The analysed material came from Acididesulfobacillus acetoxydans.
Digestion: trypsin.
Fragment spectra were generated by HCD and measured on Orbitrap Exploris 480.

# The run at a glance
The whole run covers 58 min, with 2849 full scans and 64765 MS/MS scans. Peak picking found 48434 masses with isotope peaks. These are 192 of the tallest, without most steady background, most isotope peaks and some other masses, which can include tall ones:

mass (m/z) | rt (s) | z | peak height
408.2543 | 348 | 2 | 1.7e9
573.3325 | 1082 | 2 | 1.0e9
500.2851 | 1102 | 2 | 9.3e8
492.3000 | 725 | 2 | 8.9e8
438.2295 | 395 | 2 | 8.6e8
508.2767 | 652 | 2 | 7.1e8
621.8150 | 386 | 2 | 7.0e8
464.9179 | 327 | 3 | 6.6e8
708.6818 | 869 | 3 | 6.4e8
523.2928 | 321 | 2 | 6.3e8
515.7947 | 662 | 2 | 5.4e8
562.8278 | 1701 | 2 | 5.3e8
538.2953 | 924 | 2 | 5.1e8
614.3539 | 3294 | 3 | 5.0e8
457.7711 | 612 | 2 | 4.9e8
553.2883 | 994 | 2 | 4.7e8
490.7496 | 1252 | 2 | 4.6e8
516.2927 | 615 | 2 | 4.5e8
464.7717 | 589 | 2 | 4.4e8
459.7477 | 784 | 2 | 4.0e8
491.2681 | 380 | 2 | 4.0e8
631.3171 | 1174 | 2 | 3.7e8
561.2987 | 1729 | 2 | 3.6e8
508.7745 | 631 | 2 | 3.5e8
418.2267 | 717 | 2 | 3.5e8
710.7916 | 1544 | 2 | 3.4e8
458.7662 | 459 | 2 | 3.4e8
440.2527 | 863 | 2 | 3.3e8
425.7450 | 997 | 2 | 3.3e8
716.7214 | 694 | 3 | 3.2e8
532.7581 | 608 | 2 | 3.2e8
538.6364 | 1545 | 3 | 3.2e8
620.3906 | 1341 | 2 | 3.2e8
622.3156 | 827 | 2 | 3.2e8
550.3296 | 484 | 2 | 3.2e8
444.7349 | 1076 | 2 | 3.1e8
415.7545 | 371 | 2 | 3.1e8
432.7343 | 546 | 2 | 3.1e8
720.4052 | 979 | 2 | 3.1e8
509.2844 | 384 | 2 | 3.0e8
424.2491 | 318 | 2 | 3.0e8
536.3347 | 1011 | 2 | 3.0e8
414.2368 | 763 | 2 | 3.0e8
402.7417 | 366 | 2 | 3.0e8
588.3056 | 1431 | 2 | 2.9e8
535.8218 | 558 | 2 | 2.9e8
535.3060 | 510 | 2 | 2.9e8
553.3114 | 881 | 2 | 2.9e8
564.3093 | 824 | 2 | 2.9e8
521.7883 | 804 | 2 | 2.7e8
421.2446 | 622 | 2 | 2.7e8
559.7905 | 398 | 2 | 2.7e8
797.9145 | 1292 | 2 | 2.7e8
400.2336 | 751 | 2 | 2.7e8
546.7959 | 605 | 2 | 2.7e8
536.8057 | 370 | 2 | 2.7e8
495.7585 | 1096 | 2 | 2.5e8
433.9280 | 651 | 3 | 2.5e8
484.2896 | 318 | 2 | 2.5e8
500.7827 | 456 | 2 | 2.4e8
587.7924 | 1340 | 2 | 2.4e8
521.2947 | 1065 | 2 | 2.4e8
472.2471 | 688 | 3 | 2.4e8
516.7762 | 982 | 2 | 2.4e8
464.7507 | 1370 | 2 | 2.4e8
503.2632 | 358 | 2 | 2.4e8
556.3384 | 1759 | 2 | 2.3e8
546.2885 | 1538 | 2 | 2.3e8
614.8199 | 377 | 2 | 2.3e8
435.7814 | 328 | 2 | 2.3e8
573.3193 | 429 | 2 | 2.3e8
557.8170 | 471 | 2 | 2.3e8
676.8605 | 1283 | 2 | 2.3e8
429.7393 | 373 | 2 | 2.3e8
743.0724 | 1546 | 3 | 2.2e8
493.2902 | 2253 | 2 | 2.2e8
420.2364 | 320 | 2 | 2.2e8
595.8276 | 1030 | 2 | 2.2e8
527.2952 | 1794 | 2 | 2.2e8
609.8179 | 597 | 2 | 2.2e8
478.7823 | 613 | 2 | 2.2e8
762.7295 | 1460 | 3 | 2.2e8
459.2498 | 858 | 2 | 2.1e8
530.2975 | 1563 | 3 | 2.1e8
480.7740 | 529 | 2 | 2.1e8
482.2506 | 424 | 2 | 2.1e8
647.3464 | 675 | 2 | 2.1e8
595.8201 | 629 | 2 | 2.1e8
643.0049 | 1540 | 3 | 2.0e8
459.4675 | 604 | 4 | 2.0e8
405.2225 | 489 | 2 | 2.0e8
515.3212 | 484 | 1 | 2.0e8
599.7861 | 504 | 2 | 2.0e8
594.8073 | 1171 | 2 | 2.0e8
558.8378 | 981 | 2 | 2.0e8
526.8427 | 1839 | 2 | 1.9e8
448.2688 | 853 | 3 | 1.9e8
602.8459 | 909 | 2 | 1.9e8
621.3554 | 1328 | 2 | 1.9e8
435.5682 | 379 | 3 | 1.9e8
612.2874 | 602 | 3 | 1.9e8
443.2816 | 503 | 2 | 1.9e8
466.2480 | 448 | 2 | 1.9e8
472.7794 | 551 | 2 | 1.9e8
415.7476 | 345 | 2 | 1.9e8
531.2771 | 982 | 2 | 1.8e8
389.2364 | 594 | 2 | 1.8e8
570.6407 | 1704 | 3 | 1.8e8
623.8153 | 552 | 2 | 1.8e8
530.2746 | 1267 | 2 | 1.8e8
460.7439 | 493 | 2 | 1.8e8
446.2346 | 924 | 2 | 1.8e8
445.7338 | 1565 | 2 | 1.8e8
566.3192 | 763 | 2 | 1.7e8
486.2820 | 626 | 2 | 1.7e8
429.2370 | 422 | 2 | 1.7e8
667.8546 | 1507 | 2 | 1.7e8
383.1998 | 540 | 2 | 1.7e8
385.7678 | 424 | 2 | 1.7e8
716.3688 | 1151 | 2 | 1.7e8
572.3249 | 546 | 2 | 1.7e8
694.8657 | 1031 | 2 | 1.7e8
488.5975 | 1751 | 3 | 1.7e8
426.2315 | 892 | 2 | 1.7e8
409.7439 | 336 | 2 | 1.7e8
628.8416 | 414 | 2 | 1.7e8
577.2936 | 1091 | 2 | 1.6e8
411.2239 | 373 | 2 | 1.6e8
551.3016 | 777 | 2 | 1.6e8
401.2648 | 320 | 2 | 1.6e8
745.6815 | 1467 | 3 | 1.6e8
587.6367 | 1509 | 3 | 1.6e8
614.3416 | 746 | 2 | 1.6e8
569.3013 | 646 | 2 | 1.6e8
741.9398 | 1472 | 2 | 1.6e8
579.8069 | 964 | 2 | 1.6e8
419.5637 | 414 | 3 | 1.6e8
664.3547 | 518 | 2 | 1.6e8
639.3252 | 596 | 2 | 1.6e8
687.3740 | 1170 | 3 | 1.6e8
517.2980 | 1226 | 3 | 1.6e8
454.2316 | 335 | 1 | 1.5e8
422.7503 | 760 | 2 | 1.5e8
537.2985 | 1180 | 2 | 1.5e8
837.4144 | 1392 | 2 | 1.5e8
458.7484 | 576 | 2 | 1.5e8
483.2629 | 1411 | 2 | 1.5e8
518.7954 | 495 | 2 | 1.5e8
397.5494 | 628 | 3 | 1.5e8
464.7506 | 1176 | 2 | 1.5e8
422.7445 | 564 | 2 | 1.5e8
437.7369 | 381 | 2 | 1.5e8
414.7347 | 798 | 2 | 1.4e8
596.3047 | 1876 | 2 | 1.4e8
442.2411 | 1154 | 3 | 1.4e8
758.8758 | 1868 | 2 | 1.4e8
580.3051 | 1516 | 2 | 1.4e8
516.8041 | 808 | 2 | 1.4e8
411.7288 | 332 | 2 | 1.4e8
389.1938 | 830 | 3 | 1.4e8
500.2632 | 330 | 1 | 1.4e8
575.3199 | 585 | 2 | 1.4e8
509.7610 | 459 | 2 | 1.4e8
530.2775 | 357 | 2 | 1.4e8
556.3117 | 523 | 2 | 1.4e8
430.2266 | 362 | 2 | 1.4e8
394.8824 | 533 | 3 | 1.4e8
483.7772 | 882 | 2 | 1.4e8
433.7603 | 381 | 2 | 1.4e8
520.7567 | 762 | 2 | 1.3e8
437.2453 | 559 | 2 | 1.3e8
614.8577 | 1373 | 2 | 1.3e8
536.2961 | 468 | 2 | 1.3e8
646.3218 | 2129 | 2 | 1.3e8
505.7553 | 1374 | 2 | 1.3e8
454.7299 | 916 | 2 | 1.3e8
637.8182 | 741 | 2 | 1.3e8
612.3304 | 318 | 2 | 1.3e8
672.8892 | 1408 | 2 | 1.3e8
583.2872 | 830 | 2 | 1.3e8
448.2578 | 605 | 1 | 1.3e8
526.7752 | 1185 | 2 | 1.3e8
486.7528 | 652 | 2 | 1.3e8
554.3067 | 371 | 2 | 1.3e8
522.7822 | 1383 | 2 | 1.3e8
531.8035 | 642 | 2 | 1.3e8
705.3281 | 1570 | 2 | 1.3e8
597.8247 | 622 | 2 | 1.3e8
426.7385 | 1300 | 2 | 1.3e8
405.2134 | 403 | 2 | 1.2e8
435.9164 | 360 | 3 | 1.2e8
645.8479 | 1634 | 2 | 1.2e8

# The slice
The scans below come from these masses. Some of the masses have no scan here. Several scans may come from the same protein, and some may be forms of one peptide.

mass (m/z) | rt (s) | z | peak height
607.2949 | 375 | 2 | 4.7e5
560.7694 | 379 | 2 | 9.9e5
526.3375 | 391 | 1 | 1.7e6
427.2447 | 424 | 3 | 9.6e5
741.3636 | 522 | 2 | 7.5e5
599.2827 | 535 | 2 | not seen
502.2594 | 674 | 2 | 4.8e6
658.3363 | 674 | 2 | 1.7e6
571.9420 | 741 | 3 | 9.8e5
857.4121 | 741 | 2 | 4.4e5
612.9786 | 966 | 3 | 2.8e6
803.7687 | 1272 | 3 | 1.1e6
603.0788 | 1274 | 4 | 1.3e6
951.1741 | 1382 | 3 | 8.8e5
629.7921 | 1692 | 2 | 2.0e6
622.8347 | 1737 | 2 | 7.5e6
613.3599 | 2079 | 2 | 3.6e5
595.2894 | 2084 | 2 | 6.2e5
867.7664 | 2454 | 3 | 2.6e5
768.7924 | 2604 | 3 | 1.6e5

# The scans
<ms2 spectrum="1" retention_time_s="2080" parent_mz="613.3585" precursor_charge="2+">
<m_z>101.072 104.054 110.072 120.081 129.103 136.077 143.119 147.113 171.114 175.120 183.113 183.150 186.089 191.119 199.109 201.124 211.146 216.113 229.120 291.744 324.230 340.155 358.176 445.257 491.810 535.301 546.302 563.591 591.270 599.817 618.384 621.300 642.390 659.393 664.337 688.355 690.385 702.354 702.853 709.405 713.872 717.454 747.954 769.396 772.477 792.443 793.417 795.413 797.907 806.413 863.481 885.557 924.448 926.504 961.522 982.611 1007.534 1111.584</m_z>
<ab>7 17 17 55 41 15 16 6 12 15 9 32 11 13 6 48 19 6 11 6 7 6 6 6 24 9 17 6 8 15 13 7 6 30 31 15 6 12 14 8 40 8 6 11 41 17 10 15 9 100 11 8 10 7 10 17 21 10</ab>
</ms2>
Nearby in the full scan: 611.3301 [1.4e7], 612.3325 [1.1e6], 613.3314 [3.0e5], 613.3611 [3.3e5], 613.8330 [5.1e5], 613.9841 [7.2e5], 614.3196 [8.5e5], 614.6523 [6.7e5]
Ranked matches:
- GWPILLTGVNR: 0.99
From: Cell wall binding repeat 2 (DEACI_0222, A0A8S0XA93)
Marked peaks:
175.120	y1
216.113	a2
445.257	y4
491.810	y9++
546.302	y5
659.393	y6
772.477	y7
885.557	y8
982.611	y9

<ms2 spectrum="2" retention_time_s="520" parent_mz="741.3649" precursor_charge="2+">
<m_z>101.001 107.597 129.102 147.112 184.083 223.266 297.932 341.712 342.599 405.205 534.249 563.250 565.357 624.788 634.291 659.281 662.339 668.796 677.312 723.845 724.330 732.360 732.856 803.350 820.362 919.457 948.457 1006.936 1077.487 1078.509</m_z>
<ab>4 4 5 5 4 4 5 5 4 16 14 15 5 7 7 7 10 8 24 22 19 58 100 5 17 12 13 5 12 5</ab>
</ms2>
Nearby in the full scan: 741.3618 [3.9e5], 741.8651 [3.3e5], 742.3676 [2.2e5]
Ranked matches:
- QRYDAWKENGSK: 0.99
From: Trimethylamine methyltransferase MttB (DEACI_1268, A0A8S0Y2C3)
Marked peaks:
129.102	y1-H2O
147.112	y1
405.205	y4
534.249	y5
563.250	b4
624.788	b10++
634.291	b5
662.339	y6
677.312	y11++
732.360	p-H2O++
732.856	p-NH3++
803.350	b6-NH3
820.362	b6
919.457	y8
948.457	b7
1077.487	b8

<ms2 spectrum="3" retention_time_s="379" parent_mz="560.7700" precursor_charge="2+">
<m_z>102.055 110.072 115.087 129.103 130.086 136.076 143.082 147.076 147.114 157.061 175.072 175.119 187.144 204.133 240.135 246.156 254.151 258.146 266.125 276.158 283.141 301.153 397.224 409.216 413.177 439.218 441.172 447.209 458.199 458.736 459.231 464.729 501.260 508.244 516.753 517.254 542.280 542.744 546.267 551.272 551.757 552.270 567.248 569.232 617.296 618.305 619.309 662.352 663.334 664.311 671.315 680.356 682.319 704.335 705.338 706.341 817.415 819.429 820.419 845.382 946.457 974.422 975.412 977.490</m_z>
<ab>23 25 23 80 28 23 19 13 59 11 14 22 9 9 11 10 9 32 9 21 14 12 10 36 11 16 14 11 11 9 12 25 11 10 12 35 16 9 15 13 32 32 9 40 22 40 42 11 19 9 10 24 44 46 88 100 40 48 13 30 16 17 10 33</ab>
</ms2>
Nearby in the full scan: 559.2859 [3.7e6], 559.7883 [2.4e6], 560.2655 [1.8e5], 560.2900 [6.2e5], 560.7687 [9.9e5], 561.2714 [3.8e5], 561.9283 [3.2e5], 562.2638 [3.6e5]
Ranked matches:
- SSEHQLYEK: 0.99
From: Chaperone protein DnaK (DEACI_1565, A0A8S0WFC6)
Marked peaks:
102.055	immonium E
110.072	immonium H
129.103	y1-H2O
130.086	y1-NH3
136.076	immonium Y
147.076	a2
147.114	y1
157.061	b2-H2O
175.072	b2
258.146	y2-H2O
266.125	internal-HQ
276.158	y2
409.216	y6++
413.177	a4
439.218	y3
441.172	b4
464.729	y7-H2O++
508.244	y8-H2O++
517.254	y8++
551.757	p-H2O++
569.232	b5
662.352	y5-H2O
663.334	y5-NH3
664.311	b6-H2O
680.356	y5
682.319	b6
817.415	y6
845.382	b7
946.457	y7
974.422	b8

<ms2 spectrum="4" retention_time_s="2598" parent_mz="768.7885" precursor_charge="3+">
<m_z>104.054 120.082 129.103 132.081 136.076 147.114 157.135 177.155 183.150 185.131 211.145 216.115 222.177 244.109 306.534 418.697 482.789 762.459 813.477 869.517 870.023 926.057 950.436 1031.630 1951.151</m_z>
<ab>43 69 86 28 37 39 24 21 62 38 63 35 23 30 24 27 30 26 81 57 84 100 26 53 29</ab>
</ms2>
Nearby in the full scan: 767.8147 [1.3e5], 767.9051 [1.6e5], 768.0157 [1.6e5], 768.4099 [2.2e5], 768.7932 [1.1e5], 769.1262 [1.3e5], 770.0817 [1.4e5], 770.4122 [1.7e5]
Ranked matches:
- GWPILLTGVNRIPQTALDVIK: 0.90
From: Cell wall binding repeat 2 (DEACI_0222, A0A8S0XA93)
Marked peaks:
129.103	y1-H2O
147.114	y1
216.115	a2
244.109	b2
762.459	y14++
869.517	y16++
870.023	y16++ iso1
926.057	y17++

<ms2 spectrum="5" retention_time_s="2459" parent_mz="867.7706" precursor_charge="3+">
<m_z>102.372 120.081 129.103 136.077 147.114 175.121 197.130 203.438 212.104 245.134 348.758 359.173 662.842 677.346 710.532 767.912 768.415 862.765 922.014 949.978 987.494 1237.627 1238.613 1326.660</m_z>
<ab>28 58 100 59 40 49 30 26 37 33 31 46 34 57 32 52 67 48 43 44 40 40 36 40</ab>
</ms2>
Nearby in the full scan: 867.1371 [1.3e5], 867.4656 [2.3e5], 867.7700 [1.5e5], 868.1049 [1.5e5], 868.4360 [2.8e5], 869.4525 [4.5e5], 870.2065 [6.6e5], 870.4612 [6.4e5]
Ranked matches:
- NPFMTLYAEPISPLQHAWEAASK: 0.90
From: Trimethylamine methyltransferase MttB (DEACI_1268, A0A8S0Y2C3)
Marked peaks:
120.081	immonium F
129.103	y1-H2O
136.077	immonium Y
147.114	y1
212.104	b2
359.173	b3
662.842	y12++
767.912	y14++
768.415	y14++ iso1
1237.627	y11

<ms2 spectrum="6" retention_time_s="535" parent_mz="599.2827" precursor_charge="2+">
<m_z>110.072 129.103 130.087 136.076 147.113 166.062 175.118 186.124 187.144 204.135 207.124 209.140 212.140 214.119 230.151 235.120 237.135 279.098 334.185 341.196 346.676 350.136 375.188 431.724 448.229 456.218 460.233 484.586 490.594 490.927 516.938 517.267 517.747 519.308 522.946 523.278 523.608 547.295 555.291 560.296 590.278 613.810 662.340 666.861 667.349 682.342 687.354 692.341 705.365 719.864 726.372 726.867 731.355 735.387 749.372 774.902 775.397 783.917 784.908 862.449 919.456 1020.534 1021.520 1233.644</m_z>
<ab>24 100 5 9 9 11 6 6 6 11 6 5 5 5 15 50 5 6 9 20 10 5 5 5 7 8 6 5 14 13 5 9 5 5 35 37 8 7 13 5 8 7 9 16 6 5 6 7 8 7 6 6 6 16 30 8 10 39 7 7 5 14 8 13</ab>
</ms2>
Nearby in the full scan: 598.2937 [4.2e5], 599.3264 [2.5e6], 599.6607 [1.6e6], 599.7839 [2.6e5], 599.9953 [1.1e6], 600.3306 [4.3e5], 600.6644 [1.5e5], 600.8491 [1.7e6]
Relative to scan 2, the neutral mass is about 284.16 Da lighter. The peaks in common include that scan's y1, y6 and y8. Moved by the same mass: that scan's b5 to 350.136 (b3 here).
Ranked matches:
- YDAWKENGSK: 0.90
From: Trimethylamine methyltransferase MttB (DEACI_1268, A0A8S0Y2C3)
Marked peaks:
129.103	y1-H2O
130.087	y1-NH3
136.076	immonium Y
147.113	y1
279.098	b2
350.136	b3
460.233	y8++
517.747	y9++
590.278	p-H2O++
662.340	y6
919.456	y8

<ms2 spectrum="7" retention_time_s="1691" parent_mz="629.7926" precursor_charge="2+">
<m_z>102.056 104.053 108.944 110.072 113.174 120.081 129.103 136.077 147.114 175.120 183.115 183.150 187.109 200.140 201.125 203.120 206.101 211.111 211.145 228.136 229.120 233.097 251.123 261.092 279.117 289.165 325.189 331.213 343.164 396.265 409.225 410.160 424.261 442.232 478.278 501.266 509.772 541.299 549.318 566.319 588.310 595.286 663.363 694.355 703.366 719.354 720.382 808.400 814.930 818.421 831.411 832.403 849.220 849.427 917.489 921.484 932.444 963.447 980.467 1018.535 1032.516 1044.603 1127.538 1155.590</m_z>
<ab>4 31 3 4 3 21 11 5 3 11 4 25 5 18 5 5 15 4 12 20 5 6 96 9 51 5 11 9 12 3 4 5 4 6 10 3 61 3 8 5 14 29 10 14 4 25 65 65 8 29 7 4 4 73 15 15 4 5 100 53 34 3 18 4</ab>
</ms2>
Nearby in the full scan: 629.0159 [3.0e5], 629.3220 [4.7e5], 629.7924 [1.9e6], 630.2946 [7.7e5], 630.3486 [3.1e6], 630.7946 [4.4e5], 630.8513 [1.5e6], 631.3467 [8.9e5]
Ranked matches:
- MFMEGNAFGVR: 0.99
From: Chaperone protein DnaK (DEACI_1565, A0A8S0WFC6)
Marked peaks:
102.056	immonium E
104.053	immonium M
120.081	immonium F
175.120	y1
233.097	internal-ME-CO
251.123	a2
261.092	internal-ME
279.117	b2
331.213	y3
410.160	b3
478.278	y4
549.318	y5
663.363	y6
703.366	y7-NH3
720.382	y7
831.411	y8-H2O
832.403	y8-NH3
849.427	y8
963.447	y9-NH3
980.467	y9
1127.538	y10
Likely also present: AGIPINVGEFSR, charge 2, m/z 630.35; its peaks: y3 409.225, y5 595.286, y6 694.355, y7 808.400, y8 921.484, y9 1018.535

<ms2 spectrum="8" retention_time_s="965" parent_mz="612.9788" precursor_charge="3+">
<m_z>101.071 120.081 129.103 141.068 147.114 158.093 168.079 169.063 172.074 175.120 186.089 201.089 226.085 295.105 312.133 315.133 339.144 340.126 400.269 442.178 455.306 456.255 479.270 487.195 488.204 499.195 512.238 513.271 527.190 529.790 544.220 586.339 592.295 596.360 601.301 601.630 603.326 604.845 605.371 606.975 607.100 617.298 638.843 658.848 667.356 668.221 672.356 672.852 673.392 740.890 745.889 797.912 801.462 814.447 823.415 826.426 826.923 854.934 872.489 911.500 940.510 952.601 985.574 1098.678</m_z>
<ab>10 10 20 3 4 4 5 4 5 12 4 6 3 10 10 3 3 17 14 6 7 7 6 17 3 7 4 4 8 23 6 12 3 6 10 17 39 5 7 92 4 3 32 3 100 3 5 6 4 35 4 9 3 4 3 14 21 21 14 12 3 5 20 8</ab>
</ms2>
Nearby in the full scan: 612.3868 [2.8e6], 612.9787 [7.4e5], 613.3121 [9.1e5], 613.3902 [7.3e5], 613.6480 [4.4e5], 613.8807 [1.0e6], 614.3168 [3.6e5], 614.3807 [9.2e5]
Ranked matches:
- QGGNFGAFTTNRPATAAR: 0.99
From: 6-phosphofructokinase/Triose-phosphate isomerase (DEACI_0068, A0A8S0W5E3)
Marked peaks:
101.071	a1
120.081	immonium F
158.093	a2
168.079	b2-H2O
169.063	b2-NH3
172.074	internal-GN
175.120	y1
186.089	b2
226.085	b3-NH3
339.144	b4-H2O
340.126	b4-NH3
479.270	y9++
487.195	b5-NH3
529.790	y10++
544.220	b6-NH3
586.339	y6
603.326	y11++
606.975	p-H2O+++
617.298	b12-H2O++
638.843	y12++
658.848	y13-NH3++
667.356	y13++
740.890	y14++
797.912	y15++
826.426	y16++
826.923	y16++ iso1
854.934	y17++
940.510	y9-NH3

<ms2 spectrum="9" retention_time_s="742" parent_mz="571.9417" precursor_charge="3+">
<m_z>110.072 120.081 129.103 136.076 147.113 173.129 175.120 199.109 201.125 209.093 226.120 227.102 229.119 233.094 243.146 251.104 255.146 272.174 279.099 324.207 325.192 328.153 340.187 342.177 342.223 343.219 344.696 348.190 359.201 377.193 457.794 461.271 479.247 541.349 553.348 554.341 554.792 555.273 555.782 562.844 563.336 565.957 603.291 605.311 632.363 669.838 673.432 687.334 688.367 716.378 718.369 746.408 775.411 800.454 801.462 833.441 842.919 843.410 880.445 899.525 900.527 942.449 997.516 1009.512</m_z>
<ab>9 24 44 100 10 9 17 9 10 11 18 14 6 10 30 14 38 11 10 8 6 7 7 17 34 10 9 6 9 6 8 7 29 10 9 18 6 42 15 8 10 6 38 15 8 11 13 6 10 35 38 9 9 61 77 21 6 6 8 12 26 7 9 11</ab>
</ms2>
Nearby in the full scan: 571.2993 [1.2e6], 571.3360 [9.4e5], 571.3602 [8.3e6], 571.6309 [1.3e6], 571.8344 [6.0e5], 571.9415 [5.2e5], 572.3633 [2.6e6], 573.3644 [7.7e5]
Ranked matches:
- YDPETVYDEGKNRK: 0.90
From: 6-phosphofructokinase/Triose-phosphate isomerase (DEACI_0068, A0A8S0W5E3)
Marked peaks:
129.103	y1-H2O
136.076	immonium Y
147.113	y1
251.104	a2
279.099	b2
479.247	y12+++
554.792	y9++
605.311	y10++
669.838	y11++
718.369	y12++
1009.512	y8
Likely also present: YGRPEIYSNEDKIK, charge 3, m/z 571.30; its peaks: b3 377.193, b5 603.291, y5 632.363, b6 716.378, y6 746.408, y7 833.441

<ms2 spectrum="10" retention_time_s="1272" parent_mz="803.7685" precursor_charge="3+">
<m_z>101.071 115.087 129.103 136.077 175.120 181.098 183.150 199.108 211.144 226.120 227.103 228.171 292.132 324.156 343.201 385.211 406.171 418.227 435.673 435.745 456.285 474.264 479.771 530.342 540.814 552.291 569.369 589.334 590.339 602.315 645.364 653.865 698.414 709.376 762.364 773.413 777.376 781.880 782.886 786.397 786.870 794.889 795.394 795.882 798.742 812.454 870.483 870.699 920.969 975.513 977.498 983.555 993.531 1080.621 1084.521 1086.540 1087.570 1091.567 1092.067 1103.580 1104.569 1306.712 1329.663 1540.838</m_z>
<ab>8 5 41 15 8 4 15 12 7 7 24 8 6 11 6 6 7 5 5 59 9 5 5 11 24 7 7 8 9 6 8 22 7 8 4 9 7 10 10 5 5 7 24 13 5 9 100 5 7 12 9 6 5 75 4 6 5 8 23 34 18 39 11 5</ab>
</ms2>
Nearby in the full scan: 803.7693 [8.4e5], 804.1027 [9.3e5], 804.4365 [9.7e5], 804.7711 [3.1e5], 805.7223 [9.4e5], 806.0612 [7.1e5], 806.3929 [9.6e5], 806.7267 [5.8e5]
Ranked matches:
- VKDIIENYQPEPLPQDVQKR: 0.99
From: Trimethylamine methyltransferase MttB (DEACI_1268, A0A8S0Y2C3)
Marked peaks:
101.071	immonium Q
136.077	immonium Y
175.120	y1
199.108	internal-PE-CO
211.144	b2-NH3
226.120	internal-QP
227.103	internal-PE
228.171	b2
292.132	internal-YQ
324.156	internal-PEP
343.201	b3
406.171	internal-NYQ
435.745	y7++
456.285	b4
530.342	y4
540.814	y9++
552.291	b9++
569.369	b5
645.364	y5
653.865	y11++
698.414	b6
709.376	y12-NH3++
812.454	b7
870.483	y7
920.969	y15++
975.513	b8
977.498	y16++
983.555	y8
1080.621	y9
1086.540	b9-NH3
1091.567	y18++
1103.580	b9
1306.712	y11
1329.663	b11

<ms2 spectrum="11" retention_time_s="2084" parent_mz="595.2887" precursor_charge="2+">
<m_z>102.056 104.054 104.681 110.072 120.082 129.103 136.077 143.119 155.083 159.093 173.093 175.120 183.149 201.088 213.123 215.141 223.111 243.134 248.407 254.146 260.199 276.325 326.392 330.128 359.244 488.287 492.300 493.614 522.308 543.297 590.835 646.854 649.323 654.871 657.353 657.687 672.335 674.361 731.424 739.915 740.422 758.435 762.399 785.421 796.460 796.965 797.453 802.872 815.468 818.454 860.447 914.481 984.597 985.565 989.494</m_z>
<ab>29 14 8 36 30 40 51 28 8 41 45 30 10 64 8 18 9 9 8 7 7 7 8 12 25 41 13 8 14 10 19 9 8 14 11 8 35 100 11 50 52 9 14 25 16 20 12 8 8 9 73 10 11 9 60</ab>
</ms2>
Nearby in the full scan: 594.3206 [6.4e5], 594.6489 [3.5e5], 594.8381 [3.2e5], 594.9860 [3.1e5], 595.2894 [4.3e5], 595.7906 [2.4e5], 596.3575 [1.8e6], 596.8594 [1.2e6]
Ranked matches:
- AEEWWEALR: 0.99
From: Chaperone protein DnaK (DEACI_1565, A0A8S0WFC6)
Marked peaks:
102.056	immonium E
159.093	immonium W
173.093	a2
175.120	y1
201.088	b2
330.128	b3
359.244	y3
488.287	y4
674.361	y5
860.447	y6
989.494	y7

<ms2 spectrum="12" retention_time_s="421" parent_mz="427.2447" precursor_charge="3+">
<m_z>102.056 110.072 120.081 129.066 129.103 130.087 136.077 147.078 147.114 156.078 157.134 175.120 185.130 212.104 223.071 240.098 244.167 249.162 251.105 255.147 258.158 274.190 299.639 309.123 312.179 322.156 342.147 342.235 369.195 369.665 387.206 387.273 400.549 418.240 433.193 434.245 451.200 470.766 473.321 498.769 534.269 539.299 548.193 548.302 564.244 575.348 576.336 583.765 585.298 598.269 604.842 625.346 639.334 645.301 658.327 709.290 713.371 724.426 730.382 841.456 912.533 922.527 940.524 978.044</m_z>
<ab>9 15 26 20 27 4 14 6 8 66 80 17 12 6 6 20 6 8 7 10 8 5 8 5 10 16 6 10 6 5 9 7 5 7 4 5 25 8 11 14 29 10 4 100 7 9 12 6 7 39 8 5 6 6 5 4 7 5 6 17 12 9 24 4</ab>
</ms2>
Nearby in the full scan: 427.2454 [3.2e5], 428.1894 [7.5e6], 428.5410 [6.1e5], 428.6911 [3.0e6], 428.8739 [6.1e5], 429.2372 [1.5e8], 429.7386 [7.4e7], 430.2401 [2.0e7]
Ranked matches:
- AIVERAEQKVH: 0.99
From: Trimethylamine methyltransferase MttB (DEACI_1268, A0A8S0Y2C3)
Marked peaks:
102.056	immonium E
110.072	immonium H
156.078	y1
157.134	a2
185.130	b2
255.147	y2
312.179	b6-NH3++
434.245	y7++
498.769	y8++
539.299	y9-H2O++
548.302	y9++
604.842	y10++

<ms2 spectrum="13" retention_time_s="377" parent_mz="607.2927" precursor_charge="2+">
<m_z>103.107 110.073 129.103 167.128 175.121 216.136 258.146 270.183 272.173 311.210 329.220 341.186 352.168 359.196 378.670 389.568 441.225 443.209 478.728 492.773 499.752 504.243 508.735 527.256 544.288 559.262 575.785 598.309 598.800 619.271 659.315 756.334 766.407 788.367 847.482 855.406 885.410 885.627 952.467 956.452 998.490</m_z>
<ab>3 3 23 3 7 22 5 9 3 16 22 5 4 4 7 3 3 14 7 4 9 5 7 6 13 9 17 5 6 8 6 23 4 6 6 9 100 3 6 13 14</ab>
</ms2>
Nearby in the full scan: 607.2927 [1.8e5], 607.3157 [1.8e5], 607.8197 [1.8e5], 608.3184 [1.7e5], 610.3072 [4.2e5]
Ranked matches:
- TGVTVHDEEAR: 0.90
From: Trimethylamine methyltransferase MttB (DEACI_1268, A0A8S0Y2C3)
Marked peaks:
110.073	immonium H
175.121	y1
258.146	b3
341.186	b4-H2O
359.196	b4
378.670	y6++
478.728	y8++
504.243	y4
619.271	y5
756.334	y6
855.406	y7
956.452	y8
Likely also present: SKLPEDASNPR, charge 2, m/z 607.32; its peaks: b2 216.136, y2 272.173, b3 329.220, y5 544.288, y6 659.315, y8 885.410

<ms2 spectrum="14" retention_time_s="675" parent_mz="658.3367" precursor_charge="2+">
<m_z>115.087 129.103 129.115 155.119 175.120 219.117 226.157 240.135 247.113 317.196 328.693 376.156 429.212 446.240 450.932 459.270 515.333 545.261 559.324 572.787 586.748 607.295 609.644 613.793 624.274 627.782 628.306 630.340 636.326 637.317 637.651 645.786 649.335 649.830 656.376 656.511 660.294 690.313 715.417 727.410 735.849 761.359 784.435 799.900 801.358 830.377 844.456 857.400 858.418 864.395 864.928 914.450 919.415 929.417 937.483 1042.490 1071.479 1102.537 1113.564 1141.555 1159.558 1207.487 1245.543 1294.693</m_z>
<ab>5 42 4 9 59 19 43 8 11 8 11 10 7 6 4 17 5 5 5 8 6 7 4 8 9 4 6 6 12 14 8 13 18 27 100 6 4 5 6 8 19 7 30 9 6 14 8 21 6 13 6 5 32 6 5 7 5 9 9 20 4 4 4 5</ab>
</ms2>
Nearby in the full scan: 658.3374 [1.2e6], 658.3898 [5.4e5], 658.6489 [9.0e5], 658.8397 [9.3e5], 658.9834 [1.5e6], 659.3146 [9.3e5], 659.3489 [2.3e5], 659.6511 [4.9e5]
Ranked matches:
- GREEEAEQIVR: 0.99
From: Benzoate transport protein (DEACI_1583, A0A8S0X4N3)
Marked peaks:
129.115	immonium R
175.120	y1
515.333	y4
649.335	p-H2O++
649.830	p-NH3++
715.417	y6
844.456	y7
1042.490	b9
1102.537	y9
1113.564	a10
1141.555	b10

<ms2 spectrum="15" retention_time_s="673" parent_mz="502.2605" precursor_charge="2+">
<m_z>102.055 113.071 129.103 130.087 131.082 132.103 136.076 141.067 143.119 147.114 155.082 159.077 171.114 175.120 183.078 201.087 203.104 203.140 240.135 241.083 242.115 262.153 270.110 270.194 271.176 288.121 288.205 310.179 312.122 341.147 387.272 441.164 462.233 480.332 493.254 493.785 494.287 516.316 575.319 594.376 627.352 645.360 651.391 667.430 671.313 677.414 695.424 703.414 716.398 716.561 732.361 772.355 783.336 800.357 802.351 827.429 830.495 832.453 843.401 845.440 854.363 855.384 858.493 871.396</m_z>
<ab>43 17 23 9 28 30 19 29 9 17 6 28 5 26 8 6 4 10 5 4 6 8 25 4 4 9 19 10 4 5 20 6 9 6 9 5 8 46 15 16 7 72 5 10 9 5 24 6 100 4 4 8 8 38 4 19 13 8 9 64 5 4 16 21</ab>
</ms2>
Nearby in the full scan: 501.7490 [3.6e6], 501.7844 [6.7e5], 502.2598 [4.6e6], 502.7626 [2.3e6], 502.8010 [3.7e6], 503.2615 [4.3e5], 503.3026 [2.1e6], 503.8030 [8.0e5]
Ranked matches:
- GTEAEEVIR: 0.99
From: Guanylate kinase (gmk, A0A8S0VYA9)
Marked peaks:
102.055	immonium E
131.082	a2
141.067	b2-H2O
159.077	b2
175.120	y1
183.078	internal-EA-H2O
201.087	internal-EA
270.110	b3-H2O
271.176	y2-NH3
288.121	b3
288.205	y2
341.147	b4-H2O
387.272	y3
493.254	p-H2O++
516.316	y4
627.352	y5-H2O
645.360	y5
716.398	y6
827.429	y7-H2O
845.440	y7
Likely also present: RLPLNTYK, charge 2, m/z 502.80; its peaks: y1 147.114, b2 270.194, y2 310.179, b4 480.332, b5 594.376, b6 695.424, b7 858.493

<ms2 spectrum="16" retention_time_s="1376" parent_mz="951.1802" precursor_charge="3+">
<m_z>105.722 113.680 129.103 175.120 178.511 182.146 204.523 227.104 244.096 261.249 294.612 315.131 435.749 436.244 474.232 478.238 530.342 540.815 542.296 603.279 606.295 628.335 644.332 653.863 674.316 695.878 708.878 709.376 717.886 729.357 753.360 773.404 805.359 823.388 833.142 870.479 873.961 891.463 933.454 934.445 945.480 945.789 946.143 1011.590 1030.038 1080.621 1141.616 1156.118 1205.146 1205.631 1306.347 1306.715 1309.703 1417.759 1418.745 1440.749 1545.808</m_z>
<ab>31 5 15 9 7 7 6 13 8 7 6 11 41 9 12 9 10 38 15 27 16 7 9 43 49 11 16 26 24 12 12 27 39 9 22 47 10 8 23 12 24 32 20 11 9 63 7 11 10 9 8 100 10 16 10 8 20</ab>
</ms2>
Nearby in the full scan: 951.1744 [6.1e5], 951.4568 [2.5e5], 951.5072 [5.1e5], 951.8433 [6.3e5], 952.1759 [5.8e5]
Against scan 10, the neutral mass is about 442.24 Da heavier. The peaks in common include that scan's y1, y4, y7, y7++, y9, y9++, y11 and y11++. Shifted by that mass, divided by the ion's charge: that scan's b5 to 1011.590 (b9 here), b9 to 1545.808 (b13 here), b9++ to 773.404 (b13++ here).
Ranked matches:
- ANEKVKDIIENYQPEPLPQDVQKR: 0.90
From: Trimethylamine methyltransferase MttB (DEACI_1268, A0A8S0Y2C3)
Marked peaks:
175.120	y1
227.104	internal-PE
244.096	internal-NE
315.131	b3
435.749	y7++
530.342	y4
540.815	y9++
542.296	b5
653.863	y11++
708.878	y12-H2O++
709.376	b12++
717.886	y12++
773.404	b13++
870.479	y7
1011.590	b9
1080.621	y9
1205.146	y20++
1306.715	y11
1545.808	b13

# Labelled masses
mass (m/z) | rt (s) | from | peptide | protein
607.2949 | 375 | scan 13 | TGVTVHDEEAR | Trimethylamine methyltransferase MttB (A0A8S0Y2C3)
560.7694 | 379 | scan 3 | SSEHQLYEK | Chaperone protein DnaK (A0A8S0WFC6)
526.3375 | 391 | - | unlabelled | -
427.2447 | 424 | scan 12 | AIVERAEQKVH | Trimethylamine methyltransferase MttB (A0A8S0Y2C3)
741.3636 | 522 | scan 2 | QRYDAWKENGSK | Trimethylamine methyltransferase MttB (A0A8S0Y2C3)
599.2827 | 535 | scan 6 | YDAWKENGSK | Trimethylamine methyltransferase MttB (A0A8S0Y2C3)
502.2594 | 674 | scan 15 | GTEAEEVIR | gmk
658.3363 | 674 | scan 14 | GREEEAEQIVR | Benzoate transport protein (A0A8S0X4N3)
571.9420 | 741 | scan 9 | YDPETVYDEGKNRK | 6-phosphofructokinase/Triose-phosphate isomerase (A0A8S0W5E3)
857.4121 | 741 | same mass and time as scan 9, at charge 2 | YDPETVYDEGKNRK | 6-phosphofructokinase/Triose-phosphate isomerase (A0A8S0W5E3)
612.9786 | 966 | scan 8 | QGGNFGAFTTNRPATAAR | 6-phosphofructokinase/Triose-phosphate isomerase (A0A8S0W5E3)
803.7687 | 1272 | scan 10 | VKDIIENYQPEPLPQDVQKR | Trimethylamine methyltransferase MttB (A0A8S0Y2C3)
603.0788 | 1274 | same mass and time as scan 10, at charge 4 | VKDIIENYQPEPLPQDVQKR | Trimethylamine methyltransferase MttB (A0A8S0Y2C3)
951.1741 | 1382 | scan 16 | ANEKVKDIIENYQPEPLPQDVQKR | Trimethylamine methyltransferase MttB (A0A8S0Y2C3)
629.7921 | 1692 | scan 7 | MFMEGNAFGVR | Chaperone protein DnaK (A0A8S0WFC6)
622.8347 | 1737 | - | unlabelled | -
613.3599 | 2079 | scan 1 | GWPILLTGVNR | Cell wall binding repeat 2 (A0A8S0XA93)
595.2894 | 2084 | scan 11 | AEEWWEALR | Chaperone protein DnaK (A0A8S0WFC6)
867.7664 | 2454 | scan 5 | NPFMTLYAEPISPLQHAWEAASK | Trimethylamine methyltransferase MttB (A0A8S0Y2C3)
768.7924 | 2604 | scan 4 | GWPILLTGVNRIPQTALDVIK | Cell wall binding repeat 2 (A0A8S0XA93)

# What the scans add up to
- Scans 1 and 4: 2 peptides of Cell wall binding repeat 2 (DEACI_0222, A0A8S0XA93). These scans cover residues 184-204 of its 619 residues.
- Scans 2, 5, 6, 10, 12, 13 and 16: 7 peptides of Trimethylamine methyltransferase MttB (DEACI_1268, A0A8S0Y2C3). These scans cover residues 37-47, 202-224, 432-443, 449-472 and 475-485 of its 485 residues.
- Scans 3, 7 and 11: 3 peptides of Chaperone protein DnaK (DEACI_1565, A0A8S0WFC6). These scans cover residues 47-55, 368-378 and 462-470 of its 495 residues.
- Scans 8 and 9: 2 peptides of 6-phosphofructokinase/Triose-phosphate isomerase (DEACI_0068, A0A8S0W5E3). These scans cover residues 192-209 and 234-247 of its 413 residues.